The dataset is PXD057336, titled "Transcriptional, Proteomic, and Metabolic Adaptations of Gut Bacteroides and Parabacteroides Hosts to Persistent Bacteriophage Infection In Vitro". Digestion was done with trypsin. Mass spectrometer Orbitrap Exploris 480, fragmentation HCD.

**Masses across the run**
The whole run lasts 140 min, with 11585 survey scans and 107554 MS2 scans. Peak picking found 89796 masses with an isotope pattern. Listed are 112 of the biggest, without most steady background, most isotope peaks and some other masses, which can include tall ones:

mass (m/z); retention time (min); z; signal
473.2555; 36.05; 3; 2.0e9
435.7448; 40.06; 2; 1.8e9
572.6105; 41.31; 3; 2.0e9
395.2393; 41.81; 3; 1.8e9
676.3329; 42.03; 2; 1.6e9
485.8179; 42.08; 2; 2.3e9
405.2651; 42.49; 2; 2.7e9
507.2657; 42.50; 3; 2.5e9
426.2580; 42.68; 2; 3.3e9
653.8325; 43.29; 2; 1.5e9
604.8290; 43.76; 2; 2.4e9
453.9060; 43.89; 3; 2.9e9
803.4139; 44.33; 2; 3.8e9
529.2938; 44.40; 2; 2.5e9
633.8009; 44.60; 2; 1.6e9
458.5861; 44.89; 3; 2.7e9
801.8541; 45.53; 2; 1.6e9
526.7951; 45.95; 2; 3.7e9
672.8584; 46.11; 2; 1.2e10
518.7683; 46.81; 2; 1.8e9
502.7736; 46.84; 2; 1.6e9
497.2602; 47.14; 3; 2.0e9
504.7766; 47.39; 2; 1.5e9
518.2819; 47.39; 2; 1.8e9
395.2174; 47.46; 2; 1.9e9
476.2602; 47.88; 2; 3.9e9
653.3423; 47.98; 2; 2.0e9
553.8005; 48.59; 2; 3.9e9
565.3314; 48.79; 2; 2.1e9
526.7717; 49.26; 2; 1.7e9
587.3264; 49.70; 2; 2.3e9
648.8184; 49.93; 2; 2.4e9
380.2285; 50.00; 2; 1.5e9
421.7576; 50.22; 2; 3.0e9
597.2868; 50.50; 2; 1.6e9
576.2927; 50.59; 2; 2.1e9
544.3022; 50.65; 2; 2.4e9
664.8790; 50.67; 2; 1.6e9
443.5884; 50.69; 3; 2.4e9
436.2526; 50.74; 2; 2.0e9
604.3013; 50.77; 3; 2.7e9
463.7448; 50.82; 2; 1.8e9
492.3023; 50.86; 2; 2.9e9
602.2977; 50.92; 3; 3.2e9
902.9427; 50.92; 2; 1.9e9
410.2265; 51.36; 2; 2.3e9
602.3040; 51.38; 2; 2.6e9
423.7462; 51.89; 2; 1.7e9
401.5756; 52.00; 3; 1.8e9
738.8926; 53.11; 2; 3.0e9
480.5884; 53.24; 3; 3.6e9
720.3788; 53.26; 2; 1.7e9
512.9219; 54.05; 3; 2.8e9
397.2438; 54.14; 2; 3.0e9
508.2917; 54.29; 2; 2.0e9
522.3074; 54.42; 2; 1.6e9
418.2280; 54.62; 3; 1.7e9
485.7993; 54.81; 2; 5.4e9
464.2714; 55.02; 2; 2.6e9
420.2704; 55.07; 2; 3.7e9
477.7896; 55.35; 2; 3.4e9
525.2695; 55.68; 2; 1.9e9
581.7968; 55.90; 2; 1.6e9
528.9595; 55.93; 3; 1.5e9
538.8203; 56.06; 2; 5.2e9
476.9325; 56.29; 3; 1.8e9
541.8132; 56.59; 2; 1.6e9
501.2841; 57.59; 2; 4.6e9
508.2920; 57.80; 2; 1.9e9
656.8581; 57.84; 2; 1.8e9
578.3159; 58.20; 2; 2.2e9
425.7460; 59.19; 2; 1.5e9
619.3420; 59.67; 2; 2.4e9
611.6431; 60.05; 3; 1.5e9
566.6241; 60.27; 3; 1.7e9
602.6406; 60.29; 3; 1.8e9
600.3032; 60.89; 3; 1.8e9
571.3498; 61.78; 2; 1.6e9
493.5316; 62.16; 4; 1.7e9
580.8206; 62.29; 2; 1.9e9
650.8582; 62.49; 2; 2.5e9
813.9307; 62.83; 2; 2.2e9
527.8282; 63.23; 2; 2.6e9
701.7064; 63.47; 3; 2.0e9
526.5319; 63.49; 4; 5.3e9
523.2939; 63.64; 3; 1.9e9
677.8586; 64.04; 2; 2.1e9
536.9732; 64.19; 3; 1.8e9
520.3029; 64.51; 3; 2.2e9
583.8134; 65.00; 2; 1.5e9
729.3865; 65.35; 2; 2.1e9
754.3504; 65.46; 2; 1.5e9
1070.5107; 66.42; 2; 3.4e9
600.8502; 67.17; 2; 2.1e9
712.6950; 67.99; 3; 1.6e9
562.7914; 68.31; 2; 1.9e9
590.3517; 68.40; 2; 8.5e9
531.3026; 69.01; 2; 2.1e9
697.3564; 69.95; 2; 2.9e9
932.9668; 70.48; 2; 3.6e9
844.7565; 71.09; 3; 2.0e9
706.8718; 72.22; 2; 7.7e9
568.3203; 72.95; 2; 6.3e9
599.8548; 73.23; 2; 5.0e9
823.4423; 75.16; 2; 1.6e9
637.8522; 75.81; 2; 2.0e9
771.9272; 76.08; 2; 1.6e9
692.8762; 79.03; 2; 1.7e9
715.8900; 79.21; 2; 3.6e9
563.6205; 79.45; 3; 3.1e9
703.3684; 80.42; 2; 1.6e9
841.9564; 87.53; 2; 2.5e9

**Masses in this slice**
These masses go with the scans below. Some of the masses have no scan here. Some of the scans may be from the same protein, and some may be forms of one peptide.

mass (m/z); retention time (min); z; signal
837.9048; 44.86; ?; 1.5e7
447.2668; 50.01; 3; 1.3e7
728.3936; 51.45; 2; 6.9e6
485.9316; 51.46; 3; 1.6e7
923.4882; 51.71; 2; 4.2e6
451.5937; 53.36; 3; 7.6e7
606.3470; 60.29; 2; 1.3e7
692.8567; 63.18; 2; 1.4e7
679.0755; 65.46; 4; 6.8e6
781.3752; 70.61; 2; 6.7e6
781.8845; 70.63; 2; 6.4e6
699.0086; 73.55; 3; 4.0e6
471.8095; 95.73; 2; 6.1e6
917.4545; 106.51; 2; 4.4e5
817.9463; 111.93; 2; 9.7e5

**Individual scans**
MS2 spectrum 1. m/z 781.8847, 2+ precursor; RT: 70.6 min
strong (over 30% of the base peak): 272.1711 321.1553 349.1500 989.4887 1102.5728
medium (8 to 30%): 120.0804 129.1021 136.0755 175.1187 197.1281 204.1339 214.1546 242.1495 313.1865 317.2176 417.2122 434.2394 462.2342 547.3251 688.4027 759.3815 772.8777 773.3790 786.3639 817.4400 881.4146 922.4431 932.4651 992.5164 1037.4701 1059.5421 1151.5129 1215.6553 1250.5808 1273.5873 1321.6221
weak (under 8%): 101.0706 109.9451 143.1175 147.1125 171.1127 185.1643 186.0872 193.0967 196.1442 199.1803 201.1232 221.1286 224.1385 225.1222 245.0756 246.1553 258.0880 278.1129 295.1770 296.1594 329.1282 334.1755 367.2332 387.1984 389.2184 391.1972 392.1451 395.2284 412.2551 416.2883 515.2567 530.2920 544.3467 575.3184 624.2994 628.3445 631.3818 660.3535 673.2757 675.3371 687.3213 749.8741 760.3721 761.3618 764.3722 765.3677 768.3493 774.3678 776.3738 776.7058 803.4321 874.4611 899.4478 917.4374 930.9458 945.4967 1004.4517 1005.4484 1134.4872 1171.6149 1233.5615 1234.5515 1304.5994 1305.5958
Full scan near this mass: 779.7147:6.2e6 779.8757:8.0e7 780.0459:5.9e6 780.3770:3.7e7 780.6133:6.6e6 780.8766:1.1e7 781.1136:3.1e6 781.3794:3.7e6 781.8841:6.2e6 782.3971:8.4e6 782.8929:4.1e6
Fragment assignments: y1 175.1187, y2 272.1711, y3 387.1984, y4 515.2567, y5 628.3445, y6 759.3815, y7 922.4431, y8 1037.4701, y9 1151.5129, y10 1250.5808, y11 1321.6221, b2 242.1495, b3 313.1865, b4 412.2551, y9-17 1134.4872, y10-17 1233.5615, y11-17 1304.5994, b2-18 224.1385, b2-17 225.1222, b3-18 295.1770, b3-17 296.1594, b4-17 395.2284, b6-17 624.2994, b11-18 1273.5873, a1 101.0706, a2 214.1546, precursor-18^2 772.8777, immonium Y 136.0755, precursor-18^2+i 773.3790, y11-17+i 1305.5958
Top hit: QLAVNDYMIQDPR
Confidence: confident, 99%
Protein: Beta-glycosidase (DWX27_01105, A0AAQ0LSA8, Bacteroides intestinalis)
Likely interfering peptide: AGGYILGDEGSGAVLGK (2+), giving y1 147.1125, b3 186.0872, y2 204.1339, y3 317.2176, b4 349.1500, y4 416.2883, b5 462.2342, y6 544.3467, b6 575.3184, y8 688.4027, y9 817.4400, y10 932.4651, y11 989.4887, y12 1102.5728, y13 1215.6553

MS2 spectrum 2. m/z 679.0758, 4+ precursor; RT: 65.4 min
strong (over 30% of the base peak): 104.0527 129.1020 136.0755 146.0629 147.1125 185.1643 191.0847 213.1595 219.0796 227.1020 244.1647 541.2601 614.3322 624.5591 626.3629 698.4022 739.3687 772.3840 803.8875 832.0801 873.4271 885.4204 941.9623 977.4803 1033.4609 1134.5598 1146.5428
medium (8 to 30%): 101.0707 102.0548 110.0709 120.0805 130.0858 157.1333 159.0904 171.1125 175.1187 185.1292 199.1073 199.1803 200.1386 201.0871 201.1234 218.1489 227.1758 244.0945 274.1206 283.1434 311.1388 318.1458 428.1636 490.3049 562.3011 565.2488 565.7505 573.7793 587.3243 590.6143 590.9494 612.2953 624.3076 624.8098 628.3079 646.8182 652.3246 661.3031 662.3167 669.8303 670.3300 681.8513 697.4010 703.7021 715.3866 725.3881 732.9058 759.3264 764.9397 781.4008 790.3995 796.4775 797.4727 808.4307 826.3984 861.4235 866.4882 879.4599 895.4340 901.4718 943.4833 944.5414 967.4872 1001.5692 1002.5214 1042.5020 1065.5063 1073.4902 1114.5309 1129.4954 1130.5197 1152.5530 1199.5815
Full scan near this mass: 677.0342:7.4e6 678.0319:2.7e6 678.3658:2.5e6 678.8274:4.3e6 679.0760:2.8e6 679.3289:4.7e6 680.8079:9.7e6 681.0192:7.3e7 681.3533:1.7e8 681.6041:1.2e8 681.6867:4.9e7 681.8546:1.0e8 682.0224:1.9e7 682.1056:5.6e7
Fragment assignments: y1 147.1125, y2 244.1647, y4 490.3049, y11^2 681.8513, y12^2 739.3687, y13^2 803.8875, y14^2 885.4204, y14^3 590.6143, y15^2 941.9623, y15^3 628.3079, y16^2 977.4803, y19^2 1134.5598, y21^3 832.0801, y21^4 624.3076, b2 219.0796, b7 759.3264, y1-18 129.1020, y1-17 130.0858, y5-18 587.3243, a2 191.0847, internal PESNI 541.2601, internal PESNIA 612.2953, immonium E 102.0548, immonium M 104.0527, immonium F 120.0805, immonium Y 136.0755, y14^3+i 590.9494, y21^4+i 624.5591, y21^4+2i 624.8098
Top hit: MSPESNIALYEDNTEKREDVFPK via the M+1 peak
Confidence: confident, 98%
Protein: Beta-glycosidase (DWX27_01105, A0AAQ0LSA8, Bacteroides intestinalis)

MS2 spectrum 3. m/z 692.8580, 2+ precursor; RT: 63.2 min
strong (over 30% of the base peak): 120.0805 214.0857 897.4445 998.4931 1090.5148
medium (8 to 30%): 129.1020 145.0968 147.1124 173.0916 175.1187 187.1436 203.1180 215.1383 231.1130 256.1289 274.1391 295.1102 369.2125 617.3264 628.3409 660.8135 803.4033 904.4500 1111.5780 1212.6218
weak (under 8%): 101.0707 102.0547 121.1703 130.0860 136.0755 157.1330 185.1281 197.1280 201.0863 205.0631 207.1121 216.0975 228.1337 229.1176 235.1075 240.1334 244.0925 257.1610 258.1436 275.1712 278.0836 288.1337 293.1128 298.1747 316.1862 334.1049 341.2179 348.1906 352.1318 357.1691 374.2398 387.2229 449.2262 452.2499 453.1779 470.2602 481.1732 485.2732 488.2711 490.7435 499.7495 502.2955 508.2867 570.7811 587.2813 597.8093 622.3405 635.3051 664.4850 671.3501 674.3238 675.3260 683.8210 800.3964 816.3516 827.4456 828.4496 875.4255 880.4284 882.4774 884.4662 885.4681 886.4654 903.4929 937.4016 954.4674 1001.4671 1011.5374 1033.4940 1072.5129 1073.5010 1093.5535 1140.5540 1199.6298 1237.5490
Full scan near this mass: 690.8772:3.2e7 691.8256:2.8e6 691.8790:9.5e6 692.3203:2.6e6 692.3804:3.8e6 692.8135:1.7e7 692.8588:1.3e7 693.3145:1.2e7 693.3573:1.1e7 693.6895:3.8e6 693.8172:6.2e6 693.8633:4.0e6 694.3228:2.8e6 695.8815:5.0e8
Fragment assignments: y1 175.1187, y4 508.2867, y5 671.3501, y6 800.3964, y7 897.4445, y7^2 449.2262, y8 998.4931, y8^2 499.7495, y9 1111.5780, y10 1212.6218, b2 173.0916, b3 274.1391, b4 387.2229, b5 488.2711, y2-17 257.1610, y8-18^2 490.7435, y10-18^2 597.8093, b3-18 256.1289, b4-18 369.2125, b5-18 470.2602, a2 145.0968, internal TLT-18 298.1747, internal TLT 316.1862, immonium E 102.0547, immonium Y 136.0755
Top hit: TATLTPEYYAVR
Confidence: confident, 99%
Protein: Beta-glycosidase (DWX27_01105, A0AAQ0LSA8, Bacteroides intestinalis)
Likely interfering peptide: FM[+15.9949]GETWDQVQK (2+), giving y1 147.1124, y2 275.1712, b2 295.1102, b3 352.1318, y3 374.2398, b4 481.1732, y4 502.2955, y5 617.3264, y6 803.4033, y7 904.4500, y8 1033.4940, y9 1090.5148, y10 1237.5490

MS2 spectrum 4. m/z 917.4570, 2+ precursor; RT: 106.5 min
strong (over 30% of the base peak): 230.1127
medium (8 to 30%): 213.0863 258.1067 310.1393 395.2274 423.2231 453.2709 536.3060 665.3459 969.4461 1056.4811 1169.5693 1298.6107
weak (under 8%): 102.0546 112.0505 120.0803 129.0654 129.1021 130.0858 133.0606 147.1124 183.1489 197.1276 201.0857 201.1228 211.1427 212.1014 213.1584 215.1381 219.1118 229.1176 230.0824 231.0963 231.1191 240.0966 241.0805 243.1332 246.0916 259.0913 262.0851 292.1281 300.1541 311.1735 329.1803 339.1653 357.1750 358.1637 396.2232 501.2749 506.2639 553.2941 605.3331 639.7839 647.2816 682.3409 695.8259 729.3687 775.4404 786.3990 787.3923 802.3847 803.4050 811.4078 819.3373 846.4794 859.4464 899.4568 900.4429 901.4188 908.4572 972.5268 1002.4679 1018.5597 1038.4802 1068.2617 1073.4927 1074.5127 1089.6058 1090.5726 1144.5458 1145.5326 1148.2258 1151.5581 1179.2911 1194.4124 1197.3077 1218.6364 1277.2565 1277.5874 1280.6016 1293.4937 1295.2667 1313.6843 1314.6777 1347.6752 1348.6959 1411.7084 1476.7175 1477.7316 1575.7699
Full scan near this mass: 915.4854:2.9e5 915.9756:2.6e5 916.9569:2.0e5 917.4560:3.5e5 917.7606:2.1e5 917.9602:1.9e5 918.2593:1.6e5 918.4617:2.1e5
Fragment assignments: y1 147.1124, y3 395.2274, y5 553.2941, y6 682.3409, y9 969.4461, y10 1056.4811, y11 1169.5693, y12 1298.6107, y13 1411.7084, y15^2 811.4078, b2 213.0863, b3 310.1393, b4 423.2231, b5 536.3060, b6 665.3459, y1-18 129.1021, y1-17 130.0858, y10-18 1038.4802, y11-18 1151.5581, y12-18 1280.6016, b3-18 292.1281, precursor-18^2 908.4572, internal PLLE 453.2709, immonium E 102.0546, immonium F 120.0803
Top hit: [-17.0265]-QTPLLEISGTEEGTTFK
Confidence: confident, 99%
Protein: Beta-glycosidase (DWX27_01105, A0AAQ0LSA8, Bacteroides intestinalis)
Likely interfering peptide: EQVEEEATAAGIVDMIK (2+), giving b2 258.1067, b3 357.1750, y4 506.2639, y5 605.3331, y7 775.4404, y10 1018.5597, y12 1218.6364, y13 1347.6752, y14 1476.7175

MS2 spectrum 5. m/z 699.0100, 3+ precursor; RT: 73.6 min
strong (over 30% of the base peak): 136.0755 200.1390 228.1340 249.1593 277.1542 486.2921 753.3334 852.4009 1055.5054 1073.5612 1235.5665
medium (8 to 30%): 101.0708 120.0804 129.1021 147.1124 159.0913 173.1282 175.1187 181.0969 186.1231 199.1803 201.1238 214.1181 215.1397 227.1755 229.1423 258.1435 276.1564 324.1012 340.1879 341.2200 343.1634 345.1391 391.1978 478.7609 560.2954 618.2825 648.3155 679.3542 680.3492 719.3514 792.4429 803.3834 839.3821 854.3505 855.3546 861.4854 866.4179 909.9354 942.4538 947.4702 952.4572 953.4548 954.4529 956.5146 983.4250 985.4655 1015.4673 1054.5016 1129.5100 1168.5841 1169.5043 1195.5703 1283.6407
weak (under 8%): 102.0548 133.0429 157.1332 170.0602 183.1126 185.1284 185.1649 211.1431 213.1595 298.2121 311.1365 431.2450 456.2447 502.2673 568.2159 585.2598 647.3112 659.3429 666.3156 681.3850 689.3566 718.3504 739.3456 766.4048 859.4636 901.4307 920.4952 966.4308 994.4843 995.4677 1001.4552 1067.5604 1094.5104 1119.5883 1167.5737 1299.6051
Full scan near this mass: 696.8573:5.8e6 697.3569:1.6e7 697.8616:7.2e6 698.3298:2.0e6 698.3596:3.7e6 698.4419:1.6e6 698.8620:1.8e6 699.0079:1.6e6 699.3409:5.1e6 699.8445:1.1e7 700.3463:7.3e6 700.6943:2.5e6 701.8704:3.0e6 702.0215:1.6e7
Fragment assignments: y1 147.1124, y2 276.1564, y8 1001.4552, y10 1235.5665, y10^2 618.2825, y13^2 803.3834, y15^2 909.9354, b2 277.1542, b3 391.1978, y1-18 129.1021, y2-18 258.1435, b15-18^2 901.4307, a2 249.1593, internal NVE 343.1634, internal LNVE 456.2447, immonium Q 101.0708, immonium E 102.0548, immonium F 120.0804, immonium Y 136.0755
Top hit: YLNVELQPHSFNTFEEK
Confidence: probable, 90%
Protein: Beta-glycosidase (DWX27_01105, A0AAQ0LSA8, Bacteroides intestinalis)
Likely interfering peptide: VGLNYVSC[+57.0215]SPFR (2+), giving y1 175.1187, y6 753.3334, y7 852.4009, y8 1015.4673, y9 1129.5100, y11 1299.6051

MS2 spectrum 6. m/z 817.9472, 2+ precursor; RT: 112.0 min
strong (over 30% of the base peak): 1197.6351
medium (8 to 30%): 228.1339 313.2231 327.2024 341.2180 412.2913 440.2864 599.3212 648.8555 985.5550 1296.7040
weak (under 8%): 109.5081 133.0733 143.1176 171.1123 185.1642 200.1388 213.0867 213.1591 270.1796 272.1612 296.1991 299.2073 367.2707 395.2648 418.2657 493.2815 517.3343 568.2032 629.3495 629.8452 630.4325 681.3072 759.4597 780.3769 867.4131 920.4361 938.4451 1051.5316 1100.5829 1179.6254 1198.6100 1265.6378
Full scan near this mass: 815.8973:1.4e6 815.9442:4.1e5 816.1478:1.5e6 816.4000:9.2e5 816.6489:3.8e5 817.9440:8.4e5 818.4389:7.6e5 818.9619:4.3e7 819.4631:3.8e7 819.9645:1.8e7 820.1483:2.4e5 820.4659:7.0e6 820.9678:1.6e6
Fragment assignments: none
Top hit: no confident match

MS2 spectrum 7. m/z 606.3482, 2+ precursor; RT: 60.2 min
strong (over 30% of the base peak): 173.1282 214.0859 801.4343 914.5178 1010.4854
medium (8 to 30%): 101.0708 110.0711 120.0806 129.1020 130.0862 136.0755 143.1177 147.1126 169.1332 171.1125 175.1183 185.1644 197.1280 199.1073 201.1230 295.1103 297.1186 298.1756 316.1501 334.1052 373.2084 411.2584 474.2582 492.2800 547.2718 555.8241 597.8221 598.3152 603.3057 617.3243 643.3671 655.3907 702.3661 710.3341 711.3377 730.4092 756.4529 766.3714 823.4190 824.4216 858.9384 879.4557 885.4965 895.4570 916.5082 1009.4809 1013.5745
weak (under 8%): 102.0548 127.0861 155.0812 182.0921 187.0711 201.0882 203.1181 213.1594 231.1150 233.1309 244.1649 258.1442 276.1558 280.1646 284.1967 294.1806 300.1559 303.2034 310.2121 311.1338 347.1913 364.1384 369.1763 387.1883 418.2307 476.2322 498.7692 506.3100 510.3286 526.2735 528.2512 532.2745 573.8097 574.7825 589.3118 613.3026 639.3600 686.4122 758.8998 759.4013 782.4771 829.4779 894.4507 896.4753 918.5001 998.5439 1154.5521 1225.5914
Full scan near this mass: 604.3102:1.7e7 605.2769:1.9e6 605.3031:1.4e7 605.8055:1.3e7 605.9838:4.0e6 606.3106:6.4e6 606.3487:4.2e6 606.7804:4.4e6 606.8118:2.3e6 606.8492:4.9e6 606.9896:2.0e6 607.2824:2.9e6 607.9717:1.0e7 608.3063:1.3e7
Fragment assignments: y1 147.1126, y2 276.1558, y3 373.2084, y4 474.2582, y6 702.3661, y7 801.4343, y8 914.5178, y10^2 555.8241, b2 199.1073, b3 298.1756, b4 411.2584, b5 510.3286, y1-18 129.1020, y1-17 130.0862, y2-18 258.1442, b3-18 280.1646, a2 171.1125, internal PVL 310.2121, immonium E 102.0548
Top hit: TPVLVVETPEK
Confidence: confident, 99%
Protein: Beta-glycosidase (DWX27_01105, A0AAQ0LSA8, Bacteroides intestinalis)
Likely interfering peptide: SIDALYAEAEK (2+), giving b2 201.1230, b3 316.1501, y3 347.1913, b4 387.1883, y4 476.2322, y5 547.2718, y6 710.3341, y7 823.4190, y8 894.4507, y9 1009.4809

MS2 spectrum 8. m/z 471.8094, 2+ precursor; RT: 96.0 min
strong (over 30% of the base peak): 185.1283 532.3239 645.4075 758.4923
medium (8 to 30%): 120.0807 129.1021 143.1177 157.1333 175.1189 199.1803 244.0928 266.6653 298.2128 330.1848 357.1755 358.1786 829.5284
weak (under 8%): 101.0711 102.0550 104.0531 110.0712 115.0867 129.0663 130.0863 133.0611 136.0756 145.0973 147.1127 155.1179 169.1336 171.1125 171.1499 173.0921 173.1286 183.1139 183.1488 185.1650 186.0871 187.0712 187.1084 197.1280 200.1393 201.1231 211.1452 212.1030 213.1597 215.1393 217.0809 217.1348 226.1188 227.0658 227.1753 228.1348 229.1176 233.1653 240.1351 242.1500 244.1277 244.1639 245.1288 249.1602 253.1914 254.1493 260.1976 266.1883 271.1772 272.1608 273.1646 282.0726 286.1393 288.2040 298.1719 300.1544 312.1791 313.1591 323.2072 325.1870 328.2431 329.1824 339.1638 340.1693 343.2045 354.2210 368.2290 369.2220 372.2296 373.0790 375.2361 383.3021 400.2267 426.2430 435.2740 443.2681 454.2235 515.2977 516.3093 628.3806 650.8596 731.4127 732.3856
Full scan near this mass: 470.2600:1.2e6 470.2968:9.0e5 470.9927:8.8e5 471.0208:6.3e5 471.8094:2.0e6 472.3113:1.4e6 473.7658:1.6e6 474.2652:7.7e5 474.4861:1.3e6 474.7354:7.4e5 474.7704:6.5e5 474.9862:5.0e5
Fragment assignments: y1 175.1189, y2 288.2040, y3 435.2740, y4 532.3239, y4^2 266.6653, y5 645.4075, y5^2 323.2072, y6 758.4923, y7 829.5284, b2 185.1283, b3 298.2128, y2-17 271.1772, y4-17 515.2977, y5-17 628.3806, a2 157.1333, internal IP-28 183.1488, internal II-28 199.1803, internal IP 211.1452, internal PF-28 217.1348, internal II 227.1753, internal PF 245.1288, immonium F 120.0807
Top hit: LAIIPFIR
Confidence: confident, 99%
Protein: Beta-glycosidase (DWX27_01105, A0AAQ0LSA8, Bacteroides intestinalis)

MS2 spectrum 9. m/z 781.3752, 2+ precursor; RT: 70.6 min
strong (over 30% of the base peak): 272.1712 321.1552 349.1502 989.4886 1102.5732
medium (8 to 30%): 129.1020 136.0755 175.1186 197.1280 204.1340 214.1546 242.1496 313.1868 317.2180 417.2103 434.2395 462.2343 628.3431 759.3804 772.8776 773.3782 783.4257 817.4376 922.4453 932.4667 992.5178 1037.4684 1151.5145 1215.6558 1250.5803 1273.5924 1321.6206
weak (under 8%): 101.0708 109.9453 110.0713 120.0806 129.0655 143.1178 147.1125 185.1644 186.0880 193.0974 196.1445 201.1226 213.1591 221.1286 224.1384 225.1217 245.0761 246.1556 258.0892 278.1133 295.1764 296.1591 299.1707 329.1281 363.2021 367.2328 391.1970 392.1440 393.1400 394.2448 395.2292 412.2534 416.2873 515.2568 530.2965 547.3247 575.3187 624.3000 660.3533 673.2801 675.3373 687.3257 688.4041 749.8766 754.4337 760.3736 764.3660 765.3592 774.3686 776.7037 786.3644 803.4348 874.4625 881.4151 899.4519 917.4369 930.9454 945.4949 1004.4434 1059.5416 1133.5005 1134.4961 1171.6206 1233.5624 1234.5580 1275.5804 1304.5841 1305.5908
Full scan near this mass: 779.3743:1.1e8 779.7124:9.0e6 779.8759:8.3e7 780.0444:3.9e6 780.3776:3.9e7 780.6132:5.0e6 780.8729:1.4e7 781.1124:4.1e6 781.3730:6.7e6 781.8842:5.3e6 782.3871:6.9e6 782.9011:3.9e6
Compared with scan 1, the neutral mass is about 1.02 Da lighter. Shared peaks include that scan's y1, y2, y4 and y5.
Fragment assignments: y1 175.1186, y2 272.1712, y4 515.2568, y5 628.3431, b2 225.1217, b3 296.1591, b4 395.2292, b6 624.3000, a2 197.1280, a4 367.2328, immonium Q 101.0708, immonium Y 136.0755
Top hit: [-17.0265]-QLAVNDYM[+15.9949]IQDPR
Confidence: probable, 90%
Protein: Beta-glycosidase (DWX27_01105, A0AAQ0LSA8, Bacteroides intestinalis)

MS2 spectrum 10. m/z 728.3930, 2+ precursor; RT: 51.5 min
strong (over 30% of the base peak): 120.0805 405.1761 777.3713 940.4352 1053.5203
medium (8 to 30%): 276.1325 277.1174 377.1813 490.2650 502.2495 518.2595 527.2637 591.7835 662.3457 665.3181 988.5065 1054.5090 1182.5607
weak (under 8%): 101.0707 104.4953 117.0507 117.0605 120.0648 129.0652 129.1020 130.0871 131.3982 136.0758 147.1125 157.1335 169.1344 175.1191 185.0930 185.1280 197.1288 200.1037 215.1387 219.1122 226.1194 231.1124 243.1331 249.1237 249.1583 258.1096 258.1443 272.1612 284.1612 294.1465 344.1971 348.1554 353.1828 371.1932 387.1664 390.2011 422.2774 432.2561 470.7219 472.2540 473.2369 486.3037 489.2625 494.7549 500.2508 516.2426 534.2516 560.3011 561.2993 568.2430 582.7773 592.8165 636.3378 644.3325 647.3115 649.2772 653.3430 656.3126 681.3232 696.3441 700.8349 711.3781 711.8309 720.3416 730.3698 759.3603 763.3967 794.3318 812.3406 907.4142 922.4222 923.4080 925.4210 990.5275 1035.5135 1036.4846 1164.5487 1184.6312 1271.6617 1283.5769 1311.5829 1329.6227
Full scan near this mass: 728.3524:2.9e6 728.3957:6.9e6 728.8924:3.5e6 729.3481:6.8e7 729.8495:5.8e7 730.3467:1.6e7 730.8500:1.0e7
Fragment assignments: y1 147.1125, y3 422.2774, y6 763.3967, y8 988.5065, y8^2 494.7549, y10 1184.6312, y10^2 592.8165, y11 1271.6617, y11^2 636.3378, b2 185.1280, b3 272.1612, y1-18 129.1020, y1-17 130.0871, a2 157.1335, immonium Q 101.0707, immonium F 120.0805
Top hit: AISPVPQPEDKFK
Confidence: probable, 90%
Protein: NigD-like C-terminal domain-containing protein (DWX27_19670, A0AAQ0LPI5, Bacteroides intestinalis)
Likely interfering peptide: GAFEIYDTEREK (2+), giving b2 129.0652, b3 276.1325, b4 405.1761, y3 432.2561, b5 518.2595, y4 561.2993, y5 662.3457, b6 681.3232, y6 777.3713, y7 940.4352, y8 1053.5203, y9 1182.5607, b11 1311.5829, y10 1329.6227

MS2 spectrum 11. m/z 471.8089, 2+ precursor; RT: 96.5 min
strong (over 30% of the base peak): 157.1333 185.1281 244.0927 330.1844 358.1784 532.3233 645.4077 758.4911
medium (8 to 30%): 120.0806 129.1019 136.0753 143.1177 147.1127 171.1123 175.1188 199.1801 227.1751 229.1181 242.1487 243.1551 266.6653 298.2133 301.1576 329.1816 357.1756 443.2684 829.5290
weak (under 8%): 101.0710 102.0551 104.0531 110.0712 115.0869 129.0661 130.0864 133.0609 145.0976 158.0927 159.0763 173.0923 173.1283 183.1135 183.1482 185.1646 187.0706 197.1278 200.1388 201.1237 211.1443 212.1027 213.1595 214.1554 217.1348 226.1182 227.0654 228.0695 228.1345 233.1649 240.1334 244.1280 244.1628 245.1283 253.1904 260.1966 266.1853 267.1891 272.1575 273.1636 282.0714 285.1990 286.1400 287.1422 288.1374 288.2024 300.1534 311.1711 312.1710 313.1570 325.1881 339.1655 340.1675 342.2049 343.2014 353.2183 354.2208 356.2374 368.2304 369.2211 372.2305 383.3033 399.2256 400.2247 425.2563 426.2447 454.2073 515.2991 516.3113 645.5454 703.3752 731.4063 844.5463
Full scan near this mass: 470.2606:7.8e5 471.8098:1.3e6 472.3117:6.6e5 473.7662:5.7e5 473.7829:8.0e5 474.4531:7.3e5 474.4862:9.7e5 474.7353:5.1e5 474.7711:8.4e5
The same precursor as scan 8 and at about the same time. Recurring here: that scan's b3, y1, y2, y4, y4^2, y5, y6 and y7.
Fragment assignments: y1 175.1188, y2 288.2024, y4 532.3233, y4^2 266.6653, y5 645.4077, y6 758.4911, y7 829.5290, b2 185.1281, b3 298.2133, y1-17 158.0927, y4-17 515.2991, a2 157.1333, immonium F 120.0806
Top hit: LAIIPFIR
Confidence: confident, 99%
Protein: Beta-glycosidase (DWX27_01105, A0AAQ0LSA8, Bacteroides intestinalis)

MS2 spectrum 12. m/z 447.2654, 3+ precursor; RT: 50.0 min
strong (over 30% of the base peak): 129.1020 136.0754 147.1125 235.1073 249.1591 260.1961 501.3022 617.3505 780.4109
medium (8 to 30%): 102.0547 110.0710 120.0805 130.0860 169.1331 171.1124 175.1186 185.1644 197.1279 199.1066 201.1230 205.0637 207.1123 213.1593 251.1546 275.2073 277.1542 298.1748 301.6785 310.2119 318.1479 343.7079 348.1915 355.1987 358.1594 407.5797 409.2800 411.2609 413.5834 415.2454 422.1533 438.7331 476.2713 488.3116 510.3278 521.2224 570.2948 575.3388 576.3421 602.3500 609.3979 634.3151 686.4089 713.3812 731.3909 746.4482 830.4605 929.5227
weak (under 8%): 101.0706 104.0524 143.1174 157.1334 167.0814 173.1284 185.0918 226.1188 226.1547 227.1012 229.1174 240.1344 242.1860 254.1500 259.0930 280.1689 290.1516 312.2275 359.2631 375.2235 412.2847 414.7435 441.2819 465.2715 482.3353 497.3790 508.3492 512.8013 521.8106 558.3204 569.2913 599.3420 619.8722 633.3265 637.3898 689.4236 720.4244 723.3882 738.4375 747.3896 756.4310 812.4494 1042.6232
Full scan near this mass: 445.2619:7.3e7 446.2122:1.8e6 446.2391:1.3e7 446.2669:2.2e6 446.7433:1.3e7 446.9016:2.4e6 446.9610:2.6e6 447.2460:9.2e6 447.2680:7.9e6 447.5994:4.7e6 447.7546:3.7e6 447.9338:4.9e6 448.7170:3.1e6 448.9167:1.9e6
Against scan 7, the neutral mass is about 128.09 Da heavier. Recurring here: that scan's b2, b3, b4, b5 and y1. Moved by the same mass, divided by the ion's charge: that scan's y3 to 501.3022 (y4 here), y4 to 602.3500 (y5 here), y6 to 830.4605 (y7 here), y7 to 929.5227 (y8 here), y10^2 to 619.8722 (y11^2 here).
Fragment assignments: y1 147.1125, y2 275.2073, y4 501.3022, y4^2 251.1546, y5 602.3500, y5^2 301.6785, y6 731.3909, y7 830.4605, y8 929.5227, y8^2 465.2715, y9^2 521.8106, y11^2 619.8722, y11^3 413.5834, b2 199.1066, b3 298.1748, b4 411.2609, b5 510.3278, b6 609.3979, b7 738.4375, y1-18 129.1020, y1-17 130.0860, y6-18 713.3812, y7-18 812.4494, y9-18^2 512.8013, b7-18 720.4244, a2 171.1124, a5 482.3353, internal PVL 310.2119, internal VLV 312.2275, internal PEK 355.1987, internal PVLV 409.2800, internal PVLVV 508.3492, internal PVLVVE 637.3898, immonium E 102.0547
Top hit: TPVLVVETPEKK
Confidence: confident, 99%
Protein: Beta-glycosidase (DWX27_01105, A0AAQ0LSA8, Bacteroides intestinalis)
Likely interfering peptide: IYEEVIK (2+), giving y2 260.1961, b2 277.1542, y3 359.2631, y5 617.3505, b6 747.3896, y6 780.4109

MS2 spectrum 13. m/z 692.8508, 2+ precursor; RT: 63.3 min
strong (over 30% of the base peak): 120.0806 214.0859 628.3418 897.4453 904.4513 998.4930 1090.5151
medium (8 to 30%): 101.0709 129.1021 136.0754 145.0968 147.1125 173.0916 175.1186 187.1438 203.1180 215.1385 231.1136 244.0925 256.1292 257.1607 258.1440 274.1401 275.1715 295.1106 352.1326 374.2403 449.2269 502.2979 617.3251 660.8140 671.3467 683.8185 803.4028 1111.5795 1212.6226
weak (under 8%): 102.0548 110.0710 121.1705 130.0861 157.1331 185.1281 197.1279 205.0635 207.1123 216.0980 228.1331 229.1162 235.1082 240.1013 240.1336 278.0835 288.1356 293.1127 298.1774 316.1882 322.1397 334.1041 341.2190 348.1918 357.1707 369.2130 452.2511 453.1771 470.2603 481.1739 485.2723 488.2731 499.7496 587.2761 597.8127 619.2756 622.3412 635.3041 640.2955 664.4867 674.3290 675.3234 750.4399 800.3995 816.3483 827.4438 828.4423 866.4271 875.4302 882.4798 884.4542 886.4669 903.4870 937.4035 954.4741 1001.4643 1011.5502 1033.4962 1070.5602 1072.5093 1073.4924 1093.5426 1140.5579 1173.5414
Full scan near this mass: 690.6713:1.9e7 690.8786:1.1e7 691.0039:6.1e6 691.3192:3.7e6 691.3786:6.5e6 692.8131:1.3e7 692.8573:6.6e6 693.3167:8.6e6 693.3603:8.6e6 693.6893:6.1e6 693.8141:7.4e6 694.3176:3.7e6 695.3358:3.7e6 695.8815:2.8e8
The same precursor as scan 3 and at about the same time. Shared peaks include that scan's y5, y6, y7, y7^2, y8, y8^2, y9 and y10.
Fragment assignments: y1 175.1186, y5 671.3467, y6 800.3995, y7 897.4453, y7^2 449.2269, y8 998.4930, y8^2 499.7496, y9 1111.5795, y10 1212.6226, b2 173.0916, b3 274.1401, b5 488.2731, y2-17 257.1607, y10-18^2 597.8127, b3-18 256.1292, b4-18 369.2130, b5-18 470.2603, a2 145.0968, internal TLT-18 298.1774, internal TLT 316.1882, immonium E 102.0548, immonium Y 136.0754
Top hit: TATLTPEYYAVR
Confidence: probable, 90%
Protein: Beta-glycosidase (DWX27_01105, A0AAQ0LSA8, Bacteroides intestinalis)
Likely interfering peptide: FM[+15.9949]GETWDQVQK (2+), giving y1 147.1125, y2 275.1715, b2 295.1106, b3 352.1326, y3 374.2403, b4 481.1739, y4 502.2979, y5 617.3251, y6 803.4028, y7 904.4513, y8 1033.4962, y9 1090.5151

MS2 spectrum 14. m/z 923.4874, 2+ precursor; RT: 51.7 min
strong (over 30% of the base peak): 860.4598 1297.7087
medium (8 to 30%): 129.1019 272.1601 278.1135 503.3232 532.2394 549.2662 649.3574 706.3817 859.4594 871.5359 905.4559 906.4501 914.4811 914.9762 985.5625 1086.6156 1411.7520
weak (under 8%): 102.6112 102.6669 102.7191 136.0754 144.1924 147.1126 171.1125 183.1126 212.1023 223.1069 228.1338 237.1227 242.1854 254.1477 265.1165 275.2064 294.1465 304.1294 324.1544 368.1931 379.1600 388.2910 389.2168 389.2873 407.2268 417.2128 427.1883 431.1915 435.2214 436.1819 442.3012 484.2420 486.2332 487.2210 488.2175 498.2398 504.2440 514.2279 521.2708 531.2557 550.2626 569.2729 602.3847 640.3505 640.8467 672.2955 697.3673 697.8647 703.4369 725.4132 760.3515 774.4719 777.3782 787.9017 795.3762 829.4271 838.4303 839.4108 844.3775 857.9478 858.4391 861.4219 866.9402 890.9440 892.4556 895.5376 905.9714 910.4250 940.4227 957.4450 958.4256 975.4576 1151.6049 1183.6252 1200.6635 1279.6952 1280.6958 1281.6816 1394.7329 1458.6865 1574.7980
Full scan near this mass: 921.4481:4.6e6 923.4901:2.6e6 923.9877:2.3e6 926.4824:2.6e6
Fragment assignments: none
Top hit: no reliable match

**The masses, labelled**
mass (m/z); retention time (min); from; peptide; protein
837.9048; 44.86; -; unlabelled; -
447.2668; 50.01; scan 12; TPVLVVETPEKK; Beta-glycosidase (A0AAQ0LSA8)
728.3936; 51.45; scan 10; AISPVPQPEDKFK; NigD-like C-terminal domain-containing protein (A0AAQ0LPI5)
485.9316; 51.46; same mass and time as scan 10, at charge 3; AISPVPQPEDKFK; NigD-like C-terminal domain-containing protein (A0AAQ0LPI5)
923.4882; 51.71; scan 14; unlabelled; -
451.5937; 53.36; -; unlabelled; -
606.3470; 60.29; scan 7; TPVLVVETPEK; Beta-glycosidase (A0AAQ0LSA8)
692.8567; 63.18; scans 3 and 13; TATLTPEYYAVR; Beta-glycosidase (A0AAQ0LSA8)
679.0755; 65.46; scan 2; MSPESNIALYEDNTEKREDVFPK via the M+1 peak; Beta-glycosidase (A0AAQ0LSA8)
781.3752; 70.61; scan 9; [-17.0265]-QLAVNDYM[+15.9949]IQDPR; Beta-glycosidase (A0AAQ0LSA8)
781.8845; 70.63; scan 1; QLAVNDYMIQDPR; Beta-glycosidase (A0AAQ0LSA8)
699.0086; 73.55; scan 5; YLNVELQPHSFNTFEEK; Beta-glycosidase (A0AAQ0LSA8)
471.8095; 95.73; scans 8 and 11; LAIIPFIR; Beta-glycosidase (A0AAQ0LSA8)
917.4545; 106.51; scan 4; [-17.0265]-QTPLLEISGTEEGTTFK; Beta-glycosidase (A0AAQ0LSA8)
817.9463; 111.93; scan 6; unlabelled; -

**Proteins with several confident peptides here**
- Scans 1, 2, 3, 4, 5, 7, 8, 9, 11, 12 and 13: 8 peptides of Beta-glycosidase (DWX27_01105, A0AAQ0LSA8, Bacteroides intestinalis). These scans cover residues 51-67, 143-150, 188-223, 409-420, 443-454 and 477-493 of its 493 residues.